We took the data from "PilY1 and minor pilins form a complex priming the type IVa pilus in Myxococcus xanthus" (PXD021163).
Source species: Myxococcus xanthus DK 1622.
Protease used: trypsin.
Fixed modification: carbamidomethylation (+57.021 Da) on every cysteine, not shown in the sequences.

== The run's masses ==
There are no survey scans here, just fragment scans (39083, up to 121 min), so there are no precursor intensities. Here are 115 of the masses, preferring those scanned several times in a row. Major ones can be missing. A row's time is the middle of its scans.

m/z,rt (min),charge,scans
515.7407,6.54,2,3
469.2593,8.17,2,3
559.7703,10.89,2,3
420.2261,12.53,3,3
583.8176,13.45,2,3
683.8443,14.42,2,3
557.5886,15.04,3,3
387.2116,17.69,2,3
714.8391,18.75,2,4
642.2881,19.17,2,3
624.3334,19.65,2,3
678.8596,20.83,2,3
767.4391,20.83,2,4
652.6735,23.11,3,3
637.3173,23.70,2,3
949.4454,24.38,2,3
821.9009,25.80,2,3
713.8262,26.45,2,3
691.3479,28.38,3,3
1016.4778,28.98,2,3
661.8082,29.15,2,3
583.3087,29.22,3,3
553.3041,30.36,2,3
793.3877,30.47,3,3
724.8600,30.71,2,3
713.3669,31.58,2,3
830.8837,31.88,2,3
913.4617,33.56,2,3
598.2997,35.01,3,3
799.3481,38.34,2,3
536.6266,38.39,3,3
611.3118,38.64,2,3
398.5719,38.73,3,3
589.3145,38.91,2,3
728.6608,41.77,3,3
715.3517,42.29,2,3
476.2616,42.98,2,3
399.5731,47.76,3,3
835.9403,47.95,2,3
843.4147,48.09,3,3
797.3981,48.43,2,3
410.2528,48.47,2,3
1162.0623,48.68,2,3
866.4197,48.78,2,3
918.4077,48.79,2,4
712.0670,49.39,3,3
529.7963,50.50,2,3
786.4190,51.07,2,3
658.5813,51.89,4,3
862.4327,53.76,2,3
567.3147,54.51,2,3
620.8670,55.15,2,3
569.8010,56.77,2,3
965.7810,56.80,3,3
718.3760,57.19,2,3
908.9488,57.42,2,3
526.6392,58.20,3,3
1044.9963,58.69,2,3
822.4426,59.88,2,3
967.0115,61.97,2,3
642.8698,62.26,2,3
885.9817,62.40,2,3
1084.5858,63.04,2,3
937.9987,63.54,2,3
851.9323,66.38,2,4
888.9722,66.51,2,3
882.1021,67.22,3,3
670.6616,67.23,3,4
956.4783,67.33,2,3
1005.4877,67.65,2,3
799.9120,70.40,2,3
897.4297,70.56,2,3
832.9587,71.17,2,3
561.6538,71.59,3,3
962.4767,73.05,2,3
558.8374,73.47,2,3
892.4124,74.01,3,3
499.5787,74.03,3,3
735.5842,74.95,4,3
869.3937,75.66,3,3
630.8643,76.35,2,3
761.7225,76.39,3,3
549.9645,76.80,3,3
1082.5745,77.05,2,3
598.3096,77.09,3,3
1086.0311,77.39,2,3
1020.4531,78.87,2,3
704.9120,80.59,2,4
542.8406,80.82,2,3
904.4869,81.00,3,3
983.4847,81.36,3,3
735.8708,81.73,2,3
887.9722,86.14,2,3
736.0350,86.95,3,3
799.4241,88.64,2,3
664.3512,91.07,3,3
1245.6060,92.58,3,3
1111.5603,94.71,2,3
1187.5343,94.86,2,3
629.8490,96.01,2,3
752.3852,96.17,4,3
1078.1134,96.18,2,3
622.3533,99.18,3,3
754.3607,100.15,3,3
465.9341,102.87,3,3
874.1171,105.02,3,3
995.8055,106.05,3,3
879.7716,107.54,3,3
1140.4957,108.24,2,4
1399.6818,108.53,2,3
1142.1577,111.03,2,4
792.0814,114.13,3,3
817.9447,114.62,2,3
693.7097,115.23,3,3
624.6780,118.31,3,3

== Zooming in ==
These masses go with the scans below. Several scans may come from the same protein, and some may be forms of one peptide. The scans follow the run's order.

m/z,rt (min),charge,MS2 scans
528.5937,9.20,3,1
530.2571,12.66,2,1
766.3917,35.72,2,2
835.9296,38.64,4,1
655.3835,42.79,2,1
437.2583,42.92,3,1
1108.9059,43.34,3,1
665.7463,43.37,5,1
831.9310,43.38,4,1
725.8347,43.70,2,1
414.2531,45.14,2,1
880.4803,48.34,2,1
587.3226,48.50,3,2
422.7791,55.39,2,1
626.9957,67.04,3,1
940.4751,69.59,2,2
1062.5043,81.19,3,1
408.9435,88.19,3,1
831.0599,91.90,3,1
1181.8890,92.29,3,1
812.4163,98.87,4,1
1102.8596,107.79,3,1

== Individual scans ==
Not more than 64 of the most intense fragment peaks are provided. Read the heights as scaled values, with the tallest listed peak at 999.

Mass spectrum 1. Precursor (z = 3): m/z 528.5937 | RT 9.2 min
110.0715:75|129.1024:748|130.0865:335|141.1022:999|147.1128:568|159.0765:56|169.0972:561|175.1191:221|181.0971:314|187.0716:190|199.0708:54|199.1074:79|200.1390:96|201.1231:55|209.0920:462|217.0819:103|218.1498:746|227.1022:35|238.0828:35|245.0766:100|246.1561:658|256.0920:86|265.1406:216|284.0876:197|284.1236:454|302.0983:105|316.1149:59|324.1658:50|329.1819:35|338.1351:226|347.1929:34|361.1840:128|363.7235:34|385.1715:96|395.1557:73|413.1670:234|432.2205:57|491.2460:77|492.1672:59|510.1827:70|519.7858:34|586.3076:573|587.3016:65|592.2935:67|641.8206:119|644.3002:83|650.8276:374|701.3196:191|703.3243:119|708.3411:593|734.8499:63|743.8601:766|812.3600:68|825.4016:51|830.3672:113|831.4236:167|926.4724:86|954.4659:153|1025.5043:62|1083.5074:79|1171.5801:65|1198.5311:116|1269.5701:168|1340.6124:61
Assignment: PADEPSRPAATGSEAK 99%
Protein: Probable cation:acetate symporter ActP (MXAN_5858, Q1D028)
Peak annotations:
  129.10 y1-H2O
  130.09 y1-NH3
  141.10 a2
  147.11 y1
  159.08 int(TG)
  169.10 b2
  187.07 int(AD)
  199.07 int(SE-H2O)
  199.11 int(EP-CO)
  200.14 y2-H2O
  201.12 y2-NH3
  209.09 int(EP-H2O)
  217.08 int(SE)
  218.15 y2
  227.10 int(EP)
  245.08 int(DE)
  284.12 b3
  316.11 int(ADE)
  329.18 y3-H2O
  347.19 y3
  385.17 a4
  395.16 b4-H2O
  413.17 b4
  491.25 y5
  586.31 y12++
  592.29 y6
  641.82 y13-H2O++
  650.83 y13++
  708.34 y14++
  734.85 y15-H2O++
  743.86 y15++
  831.42 y9

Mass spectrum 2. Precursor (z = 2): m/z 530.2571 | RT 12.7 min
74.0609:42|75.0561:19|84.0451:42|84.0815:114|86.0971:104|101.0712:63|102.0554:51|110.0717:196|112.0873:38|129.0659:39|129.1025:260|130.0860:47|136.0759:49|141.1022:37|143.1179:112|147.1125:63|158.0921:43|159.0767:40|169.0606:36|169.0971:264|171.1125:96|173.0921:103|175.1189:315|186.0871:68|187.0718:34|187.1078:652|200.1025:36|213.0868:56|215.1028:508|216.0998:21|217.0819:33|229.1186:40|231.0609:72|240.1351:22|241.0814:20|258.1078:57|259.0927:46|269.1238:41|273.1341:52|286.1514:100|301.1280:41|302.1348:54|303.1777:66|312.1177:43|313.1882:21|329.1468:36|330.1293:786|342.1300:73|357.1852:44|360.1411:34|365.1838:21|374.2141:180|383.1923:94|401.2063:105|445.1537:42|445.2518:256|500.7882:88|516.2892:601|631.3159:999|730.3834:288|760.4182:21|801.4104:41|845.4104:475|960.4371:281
Assignment: VDDVDAAAQR 99%
Protein: Glyoxalase family protein (MXAN_5527, Q1D103)
Peak annotations:
  84.05 immonium Q-NH3
  101.07 immonium Q
  112.09 immonium R-NH3
  158.09 y1-NH3
  159.08 int(DA-CO)
  175.12 y1
  187.07 int(DA)
  187.11 a2
  200.10 int(AQ)
  215.10 b2
  231.06 int(DD)
  258.11 int(DAA)
  286.15 y2-NH3
  302.13 a3
  303.18 y2
  312.12 b3-H2O
  329.15 int(DAAA)
  330.13 b3
  357.19 y3-NH3
  374.21 y3
  445.15 int(DDVD)
  445.25 y4
  516.29 y5
  631.32 y6
  730.38 y7
  845.41 y8
  960.44 y9

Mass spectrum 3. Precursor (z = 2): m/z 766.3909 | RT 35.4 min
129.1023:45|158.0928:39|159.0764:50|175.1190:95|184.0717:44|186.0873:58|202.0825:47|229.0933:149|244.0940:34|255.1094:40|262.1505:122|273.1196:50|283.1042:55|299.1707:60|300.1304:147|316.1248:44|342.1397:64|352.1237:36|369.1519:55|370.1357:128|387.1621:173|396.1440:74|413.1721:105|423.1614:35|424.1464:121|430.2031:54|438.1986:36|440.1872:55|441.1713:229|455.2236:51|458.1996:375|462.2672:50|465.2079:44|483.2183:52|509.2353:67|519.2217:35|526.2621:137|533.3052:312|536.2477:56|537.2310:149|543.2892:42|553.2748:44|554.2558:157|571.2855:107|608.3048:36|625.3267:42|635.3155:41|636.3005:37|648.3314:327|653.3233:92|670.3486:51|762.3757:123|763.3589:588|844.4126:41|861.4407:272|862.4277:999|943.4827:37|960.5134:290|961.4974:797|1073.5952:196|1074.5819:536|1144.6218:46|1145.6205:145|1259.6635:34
Assignment: ASNNALVVN(+0.98)DATVSR 98%
Protein: FHA domain-containing protein (MXAN_0883, Q1DDX9)
Peak annotations:
  158.09 y1-NH3
  159.08 b2
  175.12 y1
  184.07 int(SN-H2O)
  186.09 int(NA)
  202.08 int(SN)
  229.09 int(NN)
  255.11 b3-H2O
  262.15 y2
  273.12 b3
  299.17 int(NAL)
  300.13 int(NNA)
  316.12 int(SNN)
  369.15 b4-H2O
  370.14 b4-NH3
  387.16 b4
  430.20 a5
  440.19 b5-H2O
  441.17 b5-NH3
  458.20 b5
  462.27 y4
  533.31 y5
  543.29 a6
  553.27 b6-H2O
  554.26 b6-NH3
  571.29 b6
  648.33 y6
  653.32 b7-NH3
  670.35 b7
  763.36 y7
  844.41 y8-H2O
  862.43 y8
  943.48 y9-H2O
  961.50 y9
  1074.58 y10
  1145.62 y11
  1259.66 y12

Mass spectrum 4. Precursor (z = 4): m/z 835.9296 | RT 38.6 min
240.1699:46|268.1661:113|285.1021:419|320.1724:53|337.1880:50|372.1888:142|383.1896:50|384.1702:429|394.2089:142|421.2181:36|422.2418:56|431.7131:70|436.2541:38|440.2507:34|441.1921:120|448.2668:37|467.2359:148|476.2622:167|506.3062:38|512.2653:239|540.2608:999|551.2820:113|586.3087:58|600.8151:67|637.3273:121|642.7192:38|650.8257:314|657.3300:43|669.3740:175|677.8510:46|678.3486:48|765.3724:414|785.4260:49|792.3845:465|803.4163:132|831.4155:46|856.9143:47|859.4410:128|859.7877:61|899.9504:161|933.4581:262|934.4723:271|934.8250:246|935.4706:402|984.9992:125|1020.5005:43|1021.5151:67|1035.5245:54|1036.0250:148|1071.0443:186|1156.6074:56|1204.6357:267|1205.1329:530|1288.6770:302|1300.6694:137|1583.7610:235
Against scan 1, this peptide measures about 1756.93 Da heavier. Recurring here: scan 1's y9, y12++ and y13++.
Assignment: M(+15.99)HVGVPQPAPAVATVASKPADEPSRPAATGSEAK 99%
Protein: Probable cation:acetate symporter ActP (MXAN_5858, Q1D028)
Peak annotations:
  268.17 int(PAV)
  285.10 b2
  320.17 b3-CH4SO
  337.19 int(PAPA)
  383.19 b7++
  384.17 b3
  394.21 int(PQPA)
  422.24 int(VPQP)
  431.71 b8++
  436.25 int(PAPAV)
  440.25 int(PAVAT)
  441.19 b4
  467.24 b9++
  476.26 b5-CH4SO
  512.27 a5
  540.26 b5
  551.28 b11++
  586.31 y12++
  600.82 b12++
  650.83 y13++
  677.85 b14-H2O++
  678.35 b14-NH3++
  765.37 b7
  792.38 y16++
  803.42 y25+++
  831.42 y9
  859.44 y27+++
  899.95 y18++
  933.46 b9
  934.47 y29+++
  935.47 y19++
  985.00 y20++
  1035.52 y21++
  1071.04 y22++
  1204.64 y25++
  1205.13 y25++ M+1
  1288.68 y27++
  1300.67 y13
  1583.76 y16

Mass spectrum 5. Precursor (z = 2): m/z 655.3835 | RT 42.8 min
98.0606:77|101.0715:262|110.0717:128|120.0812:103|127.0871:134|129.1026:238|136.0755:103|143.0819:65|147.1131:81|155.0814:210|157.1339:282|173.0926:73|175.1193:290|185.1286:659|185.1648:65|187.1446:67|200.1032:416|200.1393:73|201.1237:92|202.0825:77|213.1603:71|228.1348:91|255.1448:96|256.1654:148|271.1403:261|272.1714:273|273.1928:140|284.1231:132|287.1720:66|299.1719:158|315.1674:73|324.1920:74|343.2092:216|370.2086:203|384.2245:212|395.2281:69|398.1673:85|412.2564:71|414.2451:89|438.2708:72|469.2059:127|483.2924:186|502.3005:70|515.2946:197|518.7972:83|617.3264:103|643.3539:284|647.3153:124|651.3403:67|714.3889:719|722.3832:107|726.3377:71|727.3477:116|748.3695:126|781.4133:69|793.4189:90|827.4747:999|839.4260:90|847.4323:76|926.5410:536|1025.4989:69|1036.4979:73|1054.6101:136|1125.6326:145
Assignment: IAAQVLAQTAAPR 99%
Protein: FHA domain-containing protein (MXAN_0883, Q1DDX9)
Peak annotations:
  101.07 immonium Q
  143.08 int(AA)
  155.08 int(TA-H2O)
  157.13 a2
  173.09 int(TA)
  175.12 y1
  185.13 b2
  185.16 int(VL-CO)
  200.10 int(AQ)
  200.14 int(QV-CO)
  213.16 int(VL)
  228.13 int(QV)
  255.14 y2-NH3
  256.17 b3
  271.14 int(AAQ)
  272.17 y2
  299.17 int(AQV)
  343.21 y3
  370.21 int(AAQV)
  384.22 b4
  412.26 int(AQVL)
  414.25 y4
  483.29 b5
  515.29 y5
  518.80 y10-H2O++
  643.35 y6
  714.39 y7
  827.47 y8
  926.54 y9
  1054.61 y10
  1125.63 y11

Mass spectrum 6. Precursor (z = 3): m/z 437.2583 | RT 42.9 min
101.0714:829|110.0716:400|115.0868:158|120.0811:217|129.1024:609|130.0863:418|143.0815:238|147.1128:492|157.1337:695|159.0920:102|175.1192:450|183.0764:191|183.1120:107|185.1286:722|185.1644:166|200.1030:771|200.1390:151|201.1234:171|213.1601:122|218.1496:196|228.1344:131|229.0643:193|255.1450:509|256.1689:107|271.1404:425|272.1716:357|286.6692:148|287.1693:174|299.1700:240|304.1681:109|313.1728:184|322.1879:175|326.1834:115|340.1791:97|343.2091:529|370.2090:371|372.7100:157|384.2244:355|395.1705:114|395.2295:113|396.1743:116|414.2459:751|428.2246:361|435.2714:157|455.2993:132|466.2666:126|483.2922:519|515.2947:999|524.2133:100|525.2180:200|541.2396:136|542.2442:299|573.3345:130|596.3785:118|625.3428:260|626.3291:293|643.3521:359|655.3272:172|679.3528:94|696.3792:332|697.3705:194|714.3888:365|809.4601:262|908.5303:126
The same neutral mass as scan 5, in a different charge state and at about the same time. Recurring here: that scan's b5, y1, y2, y3, y4, y5, y6 and y7.
Assignment: IAAQVLAQTAAPR 99%
Protein: FHA domain-containing protein (MXAN_0883, Q1DDX9)
Peak annotations:
  101.07 immonium Q
  115.09 int(AA-CO)
  143.08 int(AA)
  157.13 a2
  175.12 y1
  185.13 b2
  185.16 int(VL-CO)
  200.10 int(AQ)
  200.14 int(QV-CO)
  213.16 int(VL)
  228.13 int(QV)
  255.15 y2-NH3
  256.17 b3
  271.14 int(AAQ)
  272.17 y2
  299.17 int(AQV)
  313.17 y6-H2O++
  326.18 y3-NH3
  343.21 y3
  370.21 int(AAQV)
  384.22 b4
  414.25 y4
  455.30 a5
  466.27 b5-NH3
  483.29 b5
  515.29 y5
  596.38 b6
  625.34 y6-H2O
  626.33 y6-NH3
  643.35 y6
  696.38 y7-H2O
  714.39 y7
  809.46 y8-H2O
  908.53 y9-H2O

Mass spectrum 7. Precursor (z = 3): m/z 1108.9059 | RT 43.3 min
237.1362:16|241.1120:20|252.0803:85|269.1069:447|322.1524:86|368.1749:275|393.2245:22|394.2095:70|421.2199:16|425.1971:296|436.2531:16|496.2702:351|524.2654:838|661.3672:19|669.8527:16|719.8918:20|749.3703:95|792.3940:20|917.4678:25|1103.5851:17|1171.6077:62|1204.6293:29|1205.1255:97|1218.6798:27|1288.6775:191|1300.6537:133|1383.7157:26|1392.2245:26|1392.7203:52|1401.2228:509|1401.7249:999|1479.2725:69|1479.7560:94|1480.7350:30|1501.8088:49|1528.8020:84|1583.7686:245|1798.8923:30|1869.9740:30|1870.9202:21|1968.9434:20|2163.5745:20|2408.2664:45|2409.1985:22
Against scan 4, this peptide measures about 15.99 Da lighter. Recurring here: scan 4's y13, y16, y16++, y25++ and y27++. Shifted by that mass: scan 4's b2 to 269.11, b3 to 368.17, b4 to 425.20, b5 to 524.27, b7 to 749.37.
Assignment: MHVGVPQPAPAVATVASKPADEPSRPAATGSEAK 90%
Protein: Probable cation:acetate symporter ActP (MXAN_5858, Q1D028)
Peak annotations:
  237.14 int(HV)
  241.11 a2
  269.11 b2
  368.17 b3
  393.22 int(HVGV)
  394.21 int(PQPA)
  425.20 b4
  436.25 int(PAPAV)
  496.27 a5
  524.27 b5
  669.85 b14-H2O++
  749.37 b7
  792.39 y16++
  917.47 b9
  1171.61 y12
  1204.63 y25++
  1288.68 y27++
  1300.65 y13
  1392.22 y29-H2O++
  1392.72 y29-NH3++
  1401.22 y29++
  1401.72 y29++ M+1
  1479.27 y31++
  1528.80 y32++
  1583.77 y16
  1798.89 y18
  2408.27 y25

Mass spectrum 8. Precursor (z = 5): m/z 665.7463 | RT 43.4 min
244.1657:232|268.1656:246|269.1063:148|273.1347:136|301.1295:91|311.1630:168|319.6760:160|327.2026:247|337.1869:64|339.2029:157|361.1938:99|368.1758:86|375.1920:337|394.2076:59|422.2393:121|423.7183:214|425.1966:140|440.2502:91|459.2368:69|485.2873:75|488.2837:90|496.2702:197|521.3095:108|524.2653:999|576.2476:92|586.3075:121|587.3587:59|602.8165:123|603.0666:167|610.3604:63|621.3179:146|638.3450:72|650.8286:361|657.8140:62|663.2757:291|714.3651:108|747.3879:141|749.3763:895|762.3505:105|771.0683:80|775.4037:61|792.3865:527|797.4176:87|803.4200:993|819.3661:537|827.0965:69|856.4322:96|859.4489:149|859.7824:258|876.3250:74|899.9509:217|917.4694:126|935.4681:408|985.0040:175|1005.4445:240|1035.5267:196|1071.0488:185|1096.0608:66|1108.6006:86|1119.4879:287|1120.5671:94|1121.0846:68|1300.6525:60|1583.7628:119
The same neutral mass as scan 7, in a different charge state and at about the same time. Shared peaks include scan 7's b3, b4, b5, b7, b9, y13, y16 and y16++.
Assignment: MHVGVPQPAPAVATVASKPADEPSRPAATGSEAK 99%
Protein: Probable cation:acetate symporter ActP (MXAN_5858, Q1D028)
Peak annotations:
  268.17 int(PAV)
  269.11 b2
  311.16 b6++
  337.19 int(PAPA)
  339.20 int(APAV)
  368.18 b3
  375.19 b7++
  394.21 int(PQPA)
  422.24 int(VPQP)
  423.72 b8++
  425.20 b4
  440.25 int(PAVAT)
  459.24 b9++
  496.27 a5
  524.27 b5
  586.31 y12++
  621.32 b6
  650.83 y13++
  714.37 y22+++
  747.39 y23+++
  749.38 b7
  771.07 y24+++
  792.39 y16++
  803.42 y25+++
  827.10 y26+++
  856.43 y17++
  859.45 y27+++
  859.78 y27+++ M+1
  899.95 y18++
  917.47 b9
  935.47 y19++
  985.00 y20++
  1035.53 y21++
  1071.05 y22++
  1300.65 y13
  1583.76 y16
Likely also present: LVNWGVSGCDPK, charge 2, m/z 666.32; its peaks: y2 244.17, b3 327.20, y5 576.25, y6 663.28, y7 762.35, y8 819.37, y9 1005.44, y10 1119.49

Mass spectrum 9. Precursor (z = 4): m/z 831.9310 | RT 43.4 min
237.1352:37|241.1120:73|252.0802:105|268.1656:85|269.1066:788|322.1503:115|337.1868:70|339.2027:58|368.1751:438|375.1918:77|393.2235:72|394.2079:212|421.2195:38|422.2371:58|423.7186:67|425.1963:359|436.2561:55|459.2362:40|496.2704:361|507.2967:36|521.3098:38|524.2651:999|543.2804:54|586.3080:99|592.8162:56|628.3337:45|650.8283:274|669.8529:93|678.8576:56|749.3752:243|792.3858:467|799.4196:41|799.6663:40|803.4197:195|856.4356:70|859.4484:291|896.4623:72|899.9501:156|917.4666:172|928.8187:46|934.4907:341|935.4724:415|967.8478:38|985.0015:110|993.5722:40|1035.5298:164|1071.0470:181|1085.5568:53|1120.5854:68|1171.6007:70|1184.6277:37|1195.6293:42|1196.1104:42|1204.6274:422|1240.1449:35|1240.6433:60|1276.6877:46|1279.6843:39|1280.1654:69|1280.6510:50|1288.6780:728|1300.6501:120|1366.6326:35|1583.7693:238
The same neutral mass as scan 8, at another charge and at about the same time. Shared peaks include that scan's y17++, y18++, y19++, y20++, y21++, y22++, y25+++ and y27+++.
Assignment: MHVGVPQPAPAVATVASKPADEPSRPAATGSEAK 99%
Protein: Probable cation:acetate symporter ActP (MXAN_5858, Q1D028)
Peak annotations:
  237.14 int(HV)
  241.11 a2
  268.17 int(PAV)
  269.11 b2
  337.19 int(PAPA)
  339.20 int(APAV)
  368.18 b3
  375.19 b7++
  393.22 int(HVGV)
  394.21 int(PQPA)
  422.24 int(VPQP)
  423.72 b8++
  425.20 b4
  436.26 int(PAPAV)
  459.24 b9++
  496.27 a5
  507.30 int(PAPAVA)
  524.27 b5
  543.28 b11++
  586.31 y12++
  592.82 b12++
  628.33 b13++
  650.83 y13++
  669.85 b14-H2O++
  678.86 b14++
  749.38 b7
  792.39 y16++
  803.42 y25+++
  856.44 y17++
  859.45 y27+++
  899.95 y18++
  917.47 b9
  934.49 y29+++
  935.47 y19++
  985.00 y20++
  1035.53 y21++
  1071.05 y22++
  1085.56 b11
  1120.59 y23++
  1171.60 y12
  1184.63 b12
  1195.63 y25-H2O++
  1196.11 y25-NH3++
  1204.63 y25++
  1240.14 y26++
  1240.64 y26++ M+1
  1280.17 y27-NH3++
  1288.68 y27++
  1300.65 y13
  1583.77 y16

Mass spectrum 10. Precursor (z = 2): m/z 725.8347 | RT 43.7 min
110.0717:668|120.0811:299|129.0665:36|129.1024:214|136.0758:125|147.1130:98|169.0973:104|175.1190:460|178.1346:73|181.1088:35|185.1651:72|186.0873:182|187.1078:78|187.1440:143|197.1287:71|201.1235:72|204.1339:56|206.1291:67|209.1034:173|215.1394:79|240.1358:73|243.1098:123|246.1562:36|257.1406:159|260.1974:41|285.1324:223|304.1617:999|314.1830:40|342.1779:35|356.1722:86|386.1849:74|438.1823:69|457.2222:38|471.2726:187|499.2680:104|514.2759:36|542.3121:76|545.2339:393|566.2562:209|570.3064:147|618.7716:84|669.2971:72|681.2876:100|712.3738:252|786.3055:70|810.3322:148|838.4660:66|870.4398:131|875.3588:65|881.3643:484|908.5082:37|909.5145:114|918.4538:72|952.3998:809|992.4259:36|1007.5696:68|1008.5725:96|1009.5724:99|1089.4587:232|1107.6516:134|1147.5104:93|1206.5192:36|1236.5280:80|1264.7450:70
Assignment: LTFHAAEDFDER 99%
Protein: FHA domain-containing protein (MXAN_0883, Q1DDX9)
Peak annotations:
  110.07 immonium H
  120.08 immonium F
  175.12 y1
  181.11 int(HA-CO)
  187.14 a2
  197.13 b2-H2O
  209.10 int(HA)
  215.14 b2
  257.14 int(FH-CO)
  285.13 int(FH)
  304.16 y2
  356.17 int(FHA)
  386.18 int(TFH)
  457.22 int(TFHA)
  471.27 a4
  499.27 b4
  542.31 a5
  545.23 y9++
  566.26 y4
  570.31 b5
  618.77 y10++
  669.30 y11++
  681.29 y5
  810.33 y6
  881.36 y7
  952.40 y8
  1089.46 y9
  1147.51 b10
  1236.53 y10

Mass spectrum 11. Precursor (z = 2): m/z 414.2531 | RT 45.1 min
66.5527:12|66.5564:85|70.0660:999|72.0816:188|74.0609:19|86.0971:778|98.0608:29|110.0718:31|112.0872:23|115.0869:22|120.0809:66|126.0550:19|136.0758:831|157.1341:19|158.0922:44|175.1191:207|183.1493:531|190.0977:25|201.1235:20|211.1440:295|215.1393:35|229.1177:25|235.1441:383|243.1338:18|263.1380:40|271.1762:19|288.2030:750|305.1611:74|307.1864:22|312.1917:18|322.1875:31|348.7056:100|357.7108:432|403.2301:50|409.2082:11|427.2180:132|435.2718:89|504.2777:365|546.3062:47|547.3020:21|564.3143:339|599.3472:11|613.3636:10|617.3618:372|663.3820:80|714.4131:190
Assignment: LPLTDLR 99%
Protein: FHA domain-containing protein (MXAN_0883, Q1DDX9)
Peak annotations:
  70.07 immonium P
  74.06 immonium T
  86.10 immonium L/I
  112.09 immonium R-NH3
  158.09 y1-NH3
  175.12 y1
  183.15 a2
  201.12 int(DL-CO)
  211.14 b2
  215.14 int(LT)
  229.12 int(DL)
  271.18 y2-NH3
  288.20 y2
  312.19 int(PLT)
  348.71 y6-H2O++
  357.71 y6++
  403.23 y3
  427.22 int(PLTD)
  504.28 y4
  599.35 y5-H2O
  617.36 y5
  714.41 y6

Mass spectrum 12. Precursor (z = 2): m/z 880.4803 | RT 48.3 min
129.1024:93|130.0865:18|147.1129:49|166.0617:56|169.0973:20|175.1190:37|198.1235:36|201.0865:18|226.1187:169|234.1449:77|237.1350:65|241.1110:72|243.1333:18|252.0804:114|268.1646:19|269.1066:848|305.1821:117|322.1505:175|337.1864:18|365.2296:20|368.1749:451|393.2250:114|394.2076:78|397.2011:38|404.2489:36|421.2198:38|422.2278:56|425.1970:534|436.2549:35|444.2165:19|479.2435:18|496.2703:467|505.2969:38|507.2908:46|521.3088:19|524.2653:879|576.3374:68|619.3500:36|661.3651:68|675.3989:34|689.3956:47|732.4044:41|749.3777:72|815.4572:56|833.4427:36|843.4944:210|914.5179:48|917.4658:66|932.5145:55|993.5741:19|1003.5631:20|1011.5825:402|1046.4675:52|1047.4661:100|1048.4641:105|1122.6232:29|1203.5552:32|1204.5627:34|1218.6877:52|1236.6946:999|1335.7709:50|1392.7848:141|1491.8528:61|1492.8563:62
Compared with scan 9, the neutral mass is about 1564.75 Da lighter. Shared peaks include scan 9's b2, b3, b4, b5, b7 and b9.
Assignment: MHVGVPQPAPAVATVASK 99%
Protein: Probable cation:acetate symporter ActP (MXAN_5858, Q1D028)
Peak annotations:
  129.10 y1-H2O
  130.09 y1-NH3
  147.11 y1
  169.10 int(PA)
  198.12 int(PQ-CO)
  226.12 int(PQ)
  234.14 y2
  237.14 int(HV)
  241.11 a2
  268.16 int(PAV)
  269.11 b2
  305.18 y3
  337.19 int(PAPA)
  368.17 b3
  393.23 int(HVGV)
  394.21 int(PQPA)
  397.20 a4
  404.25 y4
  425.20 b4
  436.25 int(PAPAV)
  496.27 a5
  505.30 y5
  507.29 int(PAPAVA)
  524.27 b5
  576.34 y6
  675.40 y7
  749.38 b7
  843.49 y9
  917.47 b9
  993.57 y11-H2O
  1011.58 y11
  1122.62 y12-NH3
  1218.69 y13-H2O
  1236.69 y13
  1335.77 y14
  1392.78 y15
  1491.85 y16
  1492.86 y16 M+1

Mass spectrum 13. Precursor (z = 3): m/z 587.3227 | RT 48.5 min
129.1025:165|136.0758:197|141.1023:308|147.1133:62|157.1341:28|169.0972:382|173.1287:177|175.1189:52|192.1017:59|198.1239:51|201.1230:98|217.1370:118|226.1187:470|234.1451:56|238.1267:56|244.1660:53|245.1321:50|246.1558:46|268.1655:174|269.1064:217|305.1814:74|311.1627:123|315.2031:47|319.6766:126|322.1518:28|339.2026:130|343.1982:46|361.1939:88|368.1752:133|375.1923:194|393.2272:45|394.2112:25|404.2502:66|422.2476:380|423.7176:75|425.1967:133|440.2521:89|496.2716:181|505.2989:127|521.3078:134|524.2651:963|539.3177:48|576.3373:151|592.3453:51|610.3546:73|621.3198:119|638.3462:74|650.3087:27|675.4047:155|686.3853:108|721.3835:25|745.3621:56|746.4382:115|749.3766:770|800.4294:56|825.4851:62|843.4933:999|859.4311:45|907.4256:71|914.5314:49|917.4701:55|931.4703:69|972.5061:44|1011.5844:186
Same neutral mass as scan 12, at another charge and at about the same time. Recurring here: that scan's y2, y3, y4, y5, y6, y7, y9 and y11.
Assignment: MHVGVPQPAPAVATVASK 99%
Protein: Probable cation:acetate symporter ActP (MXAN_5858, Q1D028)
Peak annotations:
  129.10 y1-H2O
  141.10 int(PA-CO)
  147.11 y1
  169.10 int(PA)
  173.13 int(TV-CO)
  198.12 int(PQ-CO)
  201.12 int(TV)
  226.12 int(PQ)
  234.15 y2
  268.17 int(PAV)
  269.11 b2
  305.18 y3
  311.16 b6++
  339.20 int(APAV)
  343.20 int(AVAT)
  368.18 b3
  375.19 b7++
  393.23 int(HVGV)
  394.21 int(PQPA)
  404.25 y4
  422.25 y9++
  423.72 b8++
  425.20 b4
  440.25 int(PAVAT)
  496.27 a5
  505.30 y5
  524.27 b5
  539.32 int(PAVATV)
  576.34 y6
  621.32 b6
  675.40 y7
  721.38 a7
  746.44 y8
  749.38 b7
  825.49 y9-H2O
  843.49 y9
  914.53 y10
  917.47 b9
  1011.58 y11

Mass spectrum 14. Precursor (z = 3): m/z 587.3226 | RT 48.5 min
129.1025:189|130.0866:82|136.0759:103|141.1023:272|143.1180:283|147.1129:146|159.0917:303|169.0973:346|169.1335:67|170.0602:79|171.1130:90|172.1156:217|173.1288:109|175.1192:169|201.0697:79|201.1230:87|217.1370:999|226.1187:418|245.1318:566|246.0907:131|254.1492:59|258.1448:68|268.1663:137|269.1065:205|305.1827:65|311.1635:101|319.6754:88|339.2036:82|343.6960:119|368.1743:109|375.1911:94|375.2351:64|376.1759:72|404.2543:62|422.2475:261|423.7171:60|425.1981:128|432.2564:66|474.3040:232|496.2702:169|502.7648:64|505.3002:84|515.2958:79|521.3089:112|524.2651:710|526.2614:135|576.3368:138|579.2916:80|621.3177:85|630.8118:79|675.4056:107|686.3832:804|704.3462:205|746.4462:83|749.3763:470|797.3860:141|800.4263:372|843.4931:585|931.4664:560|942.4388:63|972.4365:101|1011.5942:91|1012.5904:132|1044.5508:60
The same neutral mass as scan 12, at another charge and at about the same time. Recurring here: scan 12's y1, y3, y4, y5, y6, y7, y9 and y11.
Assignment: MHVGVPQPAPAVATVASK 99%
Protein: Probable cation:acetate symporter ActP (MXAN_5858, Q1D028)
Peak annotations:
  129.10 y1-H2O
  130.09 y1-NH3
  147.11 y1
  254.15 int(GVP)
  258.14 int(VAS)
  268.17 int(PAV)
  269.11 b2
  305.18 y3
  311.16 b6++
  339.20 int(APAV)
  368.17 b3
  375.19 b7++
  404.25 y4
  422.25 y9++
  423.72 b8++
  425.20 b4
  496.27 a5
  505.30 y5
  524.27 b5
  576.34 y6
  621.32 b6
  675.41 y7
  746.45 y8
  749.38 b7
  843.49 y9
  1011.59 y11

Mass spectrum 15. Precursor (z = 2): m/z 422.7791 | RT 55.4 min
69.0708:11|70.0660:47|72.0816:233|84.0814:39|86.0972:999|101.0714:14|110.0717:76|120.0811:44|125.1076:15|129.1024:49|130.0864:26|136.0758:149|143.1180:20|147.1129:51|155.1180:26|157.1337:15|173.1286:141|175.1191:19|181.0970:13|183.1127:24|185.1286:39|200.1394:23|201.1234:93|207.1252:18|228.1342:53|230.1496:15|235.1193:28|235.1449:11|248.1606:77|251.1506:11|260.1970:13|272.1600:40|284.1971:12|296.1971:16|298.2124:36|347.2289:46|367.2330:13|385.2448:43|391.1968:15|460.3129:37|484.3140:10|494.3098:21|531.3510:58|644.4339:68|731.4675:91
Assignment: LSLALVTK 99%
Protein: Glyoxalase family protein (MXAN_5527, Q1D103)
Peak annotations:
  72.08 immonium V
  84.08 immonium K-NH3
  86.10 immonium L/I
  129.10 y1-H2O
  130.09 y1-NH3
  147.11 y1
  157.13 int(LA-CO)
  173.13 a2
  183.11 b2-H2O
  185.13 int(LA)
  201.12 b2
  230.15 y2-H2O
  248.16 y2
  272.16 int(SLA)
  284.20 int(ALV)
  296.20 b3-H2O
  298.21 int(LAL)
  347.23 y3
  367.23 b4-H2O
  385.24 b4
  460.31 y4
  531.35 y5
  644.43 y6
  731.47 y7

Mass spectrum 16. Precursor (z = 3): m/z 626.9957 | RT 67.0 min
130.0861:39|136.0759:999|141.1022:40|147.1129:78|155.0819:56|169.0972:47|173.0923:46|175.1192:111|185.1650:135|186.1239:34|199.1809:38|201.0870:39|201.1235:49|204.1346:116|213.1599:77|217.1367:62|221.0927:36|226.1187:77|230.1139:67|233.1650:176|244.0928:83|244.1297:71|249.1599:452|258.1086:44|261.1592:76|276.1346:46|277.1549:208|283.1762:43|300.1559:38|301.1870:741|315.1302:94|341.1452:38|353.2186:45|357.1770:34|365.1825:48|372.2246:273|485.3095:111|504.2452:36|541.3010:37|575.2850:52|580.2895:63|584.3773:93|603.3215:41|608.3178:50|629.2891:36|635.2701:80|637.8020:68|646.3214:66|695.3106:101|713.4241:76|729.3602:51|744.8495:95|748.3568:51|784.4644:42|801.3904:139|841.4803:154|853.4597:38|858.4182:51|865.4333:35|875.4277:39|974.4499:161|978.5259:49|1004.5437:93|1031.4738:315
Assignment: LFNEAATQYGAEVLAPGK 90%
Protein: Probable cation:acetate symporter ActP (MXAN_5858, Q1D028)
Peak annotations:
  130.09 y1-NH3
  136.08 immonium Y
  141.10 int(AP-CO)
  147.11 y1
  155.08 int(PG)
  169.10 int(AP)
  173.09 int(AT)
  185.17 int(VL-CO)
  186.12 y2-H2O
  201.09 int(EA)
  204.13 y2
  213.16 int(VL)
  221.09 int(YG)
  226.12 int(APG)
  230.11 int(TQ)
  233.17 a2
  244.09 int(NE)
  244.13 int(AAT)
  258.11 int(GAE)
  261.16 b2
  283.18 y3-H2O
  300.16 int(AEV)
  301.19 y3
  315.13 int(NEA)
  357.18 int(GAEV)
  372.22 y4
  485.31 y5
  504.25 b4
  575.29 b5
  584.38 y6
  608.32 y12-H2O++
  629.29 b6-NH3
  646.32 b6
  713.42 y7
  729.36 b7-H2O
  784.46 y8
  801.39 y16-NH3++
  841.48 y9
  875.43 b8
  1004.54 y10
Likely also present: YLLVDDKGPEICWNR, charge 3, m/z 626.65; its peaks: y1 175.12, b2 277.15, y4 635.27, y5 748.36, y7 974.45, y8 1031.47

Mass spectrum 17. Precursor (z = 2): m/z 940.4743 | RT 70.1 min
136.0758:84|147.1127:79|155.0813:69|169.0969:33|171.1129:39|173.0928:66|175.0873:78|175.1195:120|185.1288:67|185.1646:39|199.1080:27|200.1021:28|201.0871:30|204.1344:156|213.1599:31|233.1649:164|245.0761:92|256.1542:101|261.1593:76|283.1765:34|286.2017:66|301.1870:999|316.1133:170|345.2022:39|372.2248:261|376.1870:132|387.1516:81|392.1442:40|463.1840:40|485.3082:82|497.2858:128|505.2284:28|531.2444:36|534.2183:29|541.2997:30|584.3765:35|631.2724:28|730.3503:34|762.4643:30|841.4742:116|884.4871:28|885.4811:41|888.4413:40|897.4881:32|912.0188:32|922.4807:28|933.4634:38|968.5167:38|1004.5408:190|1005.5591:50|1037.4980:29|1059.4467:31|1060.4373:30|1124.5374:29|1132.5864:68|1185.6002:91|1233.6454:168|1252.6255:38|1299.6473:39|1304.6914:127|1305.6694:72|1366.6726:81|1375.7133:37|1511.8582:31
Relative to scan 16, the neutral mass is about 0.97 Da heavier. The peaks in common include that scan's y1, y2, y3, y4, y5, y6, y9 and y10.
Assignment: LFN(+0.98)EAATQYGAEVLAPGK 99%
Protein: Probable cation:acetate symporter ActP (MXAN_5858, Q1D028)
Peak annotations:
  136.08 immonium Y
  147.11 y1
  155.08 int(PG)
  169.10 int(AP)
  173.09 int(AT)
  185.13 int(LA)
  185.16 int(VL-CO)
  201.09 int(EA)
  204.13 y2
  213.16 int(VL)
  233.16 a2
  245.08 int(N(+0.98)E)
  261.16 b2
  283.18 y3-H2O
  301.19 y3
  316.11 int(N(+0.98)EA)
  372.22 y4
  376.19 b3
  387.15 int(N(+0.98)EAA)
  392.14 int(FN(+0.98)E)
  463.18 int(FN(+0.98)EA)
  485.31 y5
  505.23 b4
  584.38 y6
  841.47 y9
  1004.54 y10
  1233.65 y12
  1304.69 y13
  1375.71 y14

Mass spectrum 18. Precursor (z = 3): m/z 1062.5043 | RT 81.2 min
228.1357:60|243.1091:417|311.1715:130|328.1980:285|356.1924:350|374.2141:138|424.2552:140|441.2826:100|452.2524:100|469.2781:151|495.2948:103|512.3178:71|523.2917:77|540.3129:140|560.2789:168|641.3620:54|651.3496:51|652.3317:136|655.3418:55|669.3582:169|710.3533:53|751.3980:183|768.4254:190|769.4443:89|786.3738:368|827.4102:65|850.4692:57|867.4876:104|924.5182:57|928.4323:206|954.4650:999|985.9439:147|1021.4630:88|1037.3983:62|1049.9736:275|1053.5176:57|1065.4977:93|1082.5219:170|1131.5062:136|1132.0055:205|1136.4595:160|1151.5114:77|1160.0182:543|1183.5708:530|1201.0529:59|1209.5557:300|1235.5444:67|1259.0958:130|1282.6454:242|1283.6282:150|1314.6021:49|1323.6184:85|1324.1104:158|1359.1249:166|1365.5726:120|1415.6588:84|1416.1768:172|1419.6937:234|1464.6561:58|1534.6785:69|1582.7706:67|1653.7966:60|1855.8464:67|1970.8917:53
Assignment: not identified

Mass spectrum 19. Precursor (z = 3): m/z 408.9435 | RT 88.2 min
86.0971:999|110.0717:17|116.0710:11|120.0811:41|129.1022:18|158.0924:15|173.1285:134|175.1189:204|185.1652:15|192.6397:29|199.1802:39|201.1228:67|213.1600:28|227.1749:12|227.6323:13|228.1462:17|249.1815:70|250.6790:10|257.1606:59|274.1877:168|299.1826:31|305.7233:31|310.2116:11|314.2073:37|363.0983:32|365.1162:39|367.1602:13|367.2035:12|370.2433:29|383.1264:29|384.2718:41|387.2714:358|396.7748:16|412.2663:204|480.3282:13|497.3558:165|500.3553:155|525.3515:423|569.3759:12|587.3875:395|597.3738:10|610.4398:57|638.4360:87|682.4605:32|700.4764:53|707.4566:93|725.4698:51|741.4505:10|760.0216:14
Assignment: ARALLLSLLVR 99%
Protein: FHA domain-containing protein (MXAN_0883, Q1DDX9)
Peak annotations:
  86.10 immonium L/I
  158.09 y1-NH3
  173.13 int(LS-CO)
  175.12 y1
  185.17 int(LV-CO)
  199.18 int(LL-CO)
  201.12 int(LS)
  213.16 int(LV)
  227.17 int(LL)
  228.15 b2
  250.68 y4++
  257.16 y2-NH3
  274.19 y2
  299.18 b3
  314.21 int(LLS)
  370.24 y3-NH3
  384.27 a4
  387.27 y3
  412.27 b4
  497.36 a5
  500.36 y4
  525.35 b5
  569.38 y5-H2O
  587.39 y5
  610.44 a6
  638.44 b6
  682.46 y6-H2O
  700.48 y6
  707.46 b7-H2O
  725.47 b7

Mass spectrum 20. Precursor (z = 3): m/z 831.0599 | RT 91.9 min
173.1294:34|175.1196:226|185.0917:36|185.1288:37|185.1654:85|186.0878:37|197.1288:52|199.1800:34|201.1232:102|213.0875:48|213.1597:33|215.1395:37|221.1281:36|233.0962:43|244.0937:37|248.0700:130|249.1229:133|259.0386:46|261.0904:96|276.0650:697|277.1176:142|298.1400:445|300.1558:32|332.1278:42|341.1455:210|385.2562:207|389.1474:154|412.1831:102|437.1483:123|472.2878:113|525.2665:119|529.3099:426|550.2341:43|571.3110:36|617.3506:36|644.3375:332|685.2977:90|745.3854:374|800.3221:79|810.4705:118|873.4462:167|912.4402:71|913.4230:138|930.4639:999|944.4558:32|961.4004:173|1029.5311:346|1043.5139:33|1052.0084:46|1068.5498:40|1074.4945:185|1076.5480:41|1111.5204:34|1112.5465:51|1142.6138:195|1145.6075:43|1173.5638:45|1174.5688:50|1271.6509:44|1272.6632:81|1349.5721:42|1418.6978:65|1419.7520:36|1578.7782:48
Assignment: DCLPAGDALCFELVGQTDGSPLR 99%
Protein: FHA domain-containing protein (MXAN_0883, Q1DDX9)
Peak annotations:
  175.12 y1
  185.09 int(SP)
  185.13 int(AL)
  185.17 int(LV-CO)
  186.09 int(GQ)
  213.16 int(LV)
  244.09 int(AGD)
  248.07 a2
  249.12 int(FE-CO)
  276.07 b2
  277.12 int(FE)
  300.16 int(DAL)
  341.15 int(PAGD)
  385.26 y3
  389.15 b3
  412.18 int(PAGDA)
  437.15 int(CFE)
  472.29 y4
  525.27 int(PAGDAL)
  529.31 y5
  550.23 int(LCFE)
  644.34 y6
  745.39 y7
  800.32 b8
  873.45 y8
  912.44 y9-H2O
  913.42 b9
  930.46 y9
  1029.53 y10
  1043.51 y20-NH3++
  1052.01 y20++
  1142.61 y11
  1271.65 y12
  1349.57 b12
  1578.78 y14

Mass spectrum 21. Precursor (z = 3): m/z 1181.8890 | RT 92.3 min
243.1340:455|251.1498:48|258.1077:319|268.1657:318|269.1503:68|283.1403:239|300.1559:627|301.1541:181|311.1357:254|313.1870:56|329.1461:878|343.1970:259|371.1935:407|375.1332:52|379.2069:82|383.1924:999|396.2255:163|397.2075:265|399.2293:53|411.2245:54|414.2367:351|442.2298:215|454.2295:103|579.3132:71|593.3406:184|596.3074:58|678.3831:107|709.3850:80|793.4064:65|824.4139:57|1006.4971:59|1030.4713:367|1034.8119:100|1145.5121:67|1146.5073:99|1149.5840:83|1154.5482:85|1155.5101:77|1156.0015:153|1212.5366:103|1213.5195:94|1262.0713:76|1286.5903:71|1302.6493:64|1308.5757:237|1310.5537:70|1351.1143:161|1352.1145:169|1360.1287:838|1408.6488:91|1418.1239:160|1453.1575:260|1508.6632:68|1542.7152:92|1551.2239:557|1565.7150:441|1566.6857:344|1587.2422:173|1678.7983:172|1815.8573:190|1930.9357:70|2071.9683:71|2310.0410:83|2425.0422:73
Assignment: none found

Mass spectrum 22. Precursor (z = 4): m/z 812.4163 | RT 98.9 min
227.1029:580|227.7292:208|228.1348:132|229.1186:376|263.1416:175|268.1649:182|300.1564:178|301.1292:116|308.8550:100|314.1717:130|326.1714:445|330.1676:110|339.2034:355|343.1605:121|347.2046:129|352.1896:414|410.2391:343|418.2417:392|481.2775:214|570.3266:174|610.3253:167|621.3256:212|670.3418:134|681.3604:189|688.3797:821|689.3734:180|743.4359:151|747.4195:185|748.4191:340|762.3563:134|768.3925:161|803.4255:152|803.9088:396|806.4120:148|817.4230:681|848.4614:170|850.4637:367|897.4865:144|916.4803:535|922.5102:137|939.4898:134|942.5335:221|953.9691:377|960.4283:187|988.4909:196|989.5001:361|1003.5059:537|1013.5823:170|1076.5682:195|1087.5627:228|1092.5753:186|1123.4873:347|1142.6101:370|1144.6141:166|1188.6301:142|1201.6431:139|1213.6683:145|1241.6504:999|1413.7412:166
Assignment: AKYPHPWLVWEAGAWNVPEVVEGNVAATR 90%
Protein: FHA domain-containing protein (MXAN_0883, Q1DDX9)
Peak annotations:
  326.17 int(VPE)
  347.20 y3
  418.24 y4
  621.33 y12++
  688.38 y7
  768.39 b13++
  803.91 b14++
  817.42 y8
  916.48 y9
  953.97 b16++
  1003.51 b17++
  1144.61 y11
  1241.65 y12

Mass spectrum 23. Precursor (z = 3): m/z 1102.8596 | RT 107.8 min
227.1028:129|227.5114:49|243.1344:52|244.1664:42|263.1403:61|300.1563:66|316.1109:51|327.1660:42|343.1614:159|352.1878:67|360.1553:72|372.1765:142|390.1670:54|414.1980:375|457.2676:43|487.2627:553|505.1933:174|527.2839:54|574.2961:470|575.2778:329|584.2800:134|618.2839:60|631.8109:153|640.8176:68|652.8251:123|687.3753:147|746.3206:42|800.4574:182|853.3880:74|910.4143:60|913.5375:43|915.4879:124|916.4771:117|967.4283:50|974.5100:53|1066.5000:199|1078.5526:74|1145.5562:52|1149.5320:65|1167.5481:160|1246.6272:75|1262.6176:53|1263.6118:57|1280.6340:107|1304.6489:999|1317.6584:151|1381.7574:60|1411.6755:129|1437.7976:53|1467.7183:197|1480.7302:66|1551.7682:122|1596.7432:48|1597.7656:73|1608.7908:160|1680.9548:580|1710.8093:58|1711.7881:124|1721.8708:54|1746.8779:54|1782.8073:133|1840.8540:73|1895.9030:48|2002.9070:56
Assignment: VGHAEMDLGGVTLMLADEYPEYDILSPQSR 99%
Protein: Glyoxalase family protein (MXAN_5527, Q1D103)
Peak annotations:
  227.10 int(PE)
  300.16 int(LAD)
  343.16 int(DLGG)
  390.17 int(EYP)
  487.26 y4
  505.19 int(DEYP)
  574.30 y5
  575.28 b12-H2O++
  584.28 b12++
  631.81 b13-H2O++
  640.82 b13++
  652.83 y11++
  687.38 y6
  800.46 y7
  853.39 b8
  910.41 b9
  915.49 y8
  967.43 b10
  1066.50 b11
  1078.55 y9
  1149.53 b12-H2O
  1167.55 b12
  1262.62 b13-H2O
  1263.61 b13-H2O M+1
  1280.63 b13
  1304.65 y11
  1411.68 b14
  1467.72 y12
  1596.74 y13
  1710.81 b17
  1711.79 y14
  1782.81 y15
  1895.90 y16
  2002.91 b19

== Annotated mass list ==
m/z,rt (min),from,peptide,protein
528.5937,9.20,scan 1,PADEPSRPAATGSEAK,Probable cation:acetate symporter ActP (Q1D028)
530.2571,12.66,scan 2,VDDVDAAAQR,Glyoxalase family protein (Q1D103)
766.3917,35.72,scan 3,ASNNALVVN(+0.98)DATVSR,FHA domain-containing protein (Q1DDX9)
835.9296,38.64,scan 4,M(+15.99)HVGVPQPAPAVATVASKPADEPSRPAATGSEAK,Probable cation:acetate symporter ActP (Q1D028)
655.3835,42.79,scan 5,IAAQVLAQTAAPR,FHA domain-containing protein (Q1DDX9)
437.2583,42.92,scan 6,IAAQVLAQTAAPR,FHA domain-containing protein (Q1DDX9)
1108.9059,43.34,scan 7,MHVGVPQPAPAVATVASKPADEPSRPAATGSEAK,Probable cation:acetate symporter ActP (Q1D028)
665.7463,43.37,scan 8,MHVGVPQPAPAVATVASKPADEPSRPAATGSEAK,Probable cation:acetate symporter ActP (Q1D028)
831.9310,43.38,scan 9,MHVGVPQPAPAVATVASKPADEPSRPAATGSEAK,Probable cation:acetate symporter ActP (Q1D028)
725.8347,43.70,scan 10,LTFHAAEDFDER,FHA domain-containing protein (Q1DDX9)
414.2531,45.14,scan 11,LPLTDLR,FHA domain-containing protein (Q1DDX9)
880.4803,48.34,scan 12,MHVGVPQPAPAVATVASK,Probable cation:acetate symporter ActP (Q1D028)
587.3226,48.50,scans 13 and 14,MHVGVPQPAPAVATVASK,Probable cation:acetate symporter ActP (Q1D028)
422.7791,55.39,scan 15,LSLALVTK,Glyoxalase family protein (Q1D103)
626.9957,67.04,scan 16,LFNEAATQYGAEVLAPGK,Probable cation:acetate symporter ActP (Q1D028)
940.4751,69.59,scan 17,LFN(+0.98)EAATQYGAEVLAPGK,Probable cation:acetate symporter ActP (Q1D028)
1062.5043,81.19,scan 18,no label,-
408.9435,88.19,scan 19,ARALLLSLLVR,FHA domain-containing protein (Q1DDX9)
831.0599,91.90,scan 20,DCLPAGDALCFELVGQTDGSPLR,FHA domain-containing protein (Q1DDX9)
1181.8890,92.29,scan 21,no label,-
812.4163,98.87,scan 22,AKYPHPWLVWEAGAWNVPEVVEGNVAATR,FHA domain-containing protein (Q1DDX9)
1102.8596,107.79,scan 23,VGHAEMDLGGVTLMLADEYPEYDILSPQSR,Glyoxalase family protein (Q1D103)

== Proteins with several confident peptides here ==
- Scans 1, 4, 7, 8, 9, 12, 13, 14, 16 and 17: 4 peptides of Probable cation:acetate symporter ActP (MXAN_5858, Q1D028). These scans cover residues 219-236 and 510-543 of its 544 residues.
- Scans 2, 15 and 23: 3 peptides of Glyoxalase family protein (MXAN_5527, Q1D103). These scans cover residues 19-26, 54-83 and 94-103 of its 159 residues.
- Scans 3, 5, 6, 10, 11, 19, 20 and 22: 7 peptides of FHA domain-containing protein (MXAN_0883, Q1DDX9). These scans cover residues 56-66, 77-135, 139-153, 205-216 and 220-232 of its 232 residues.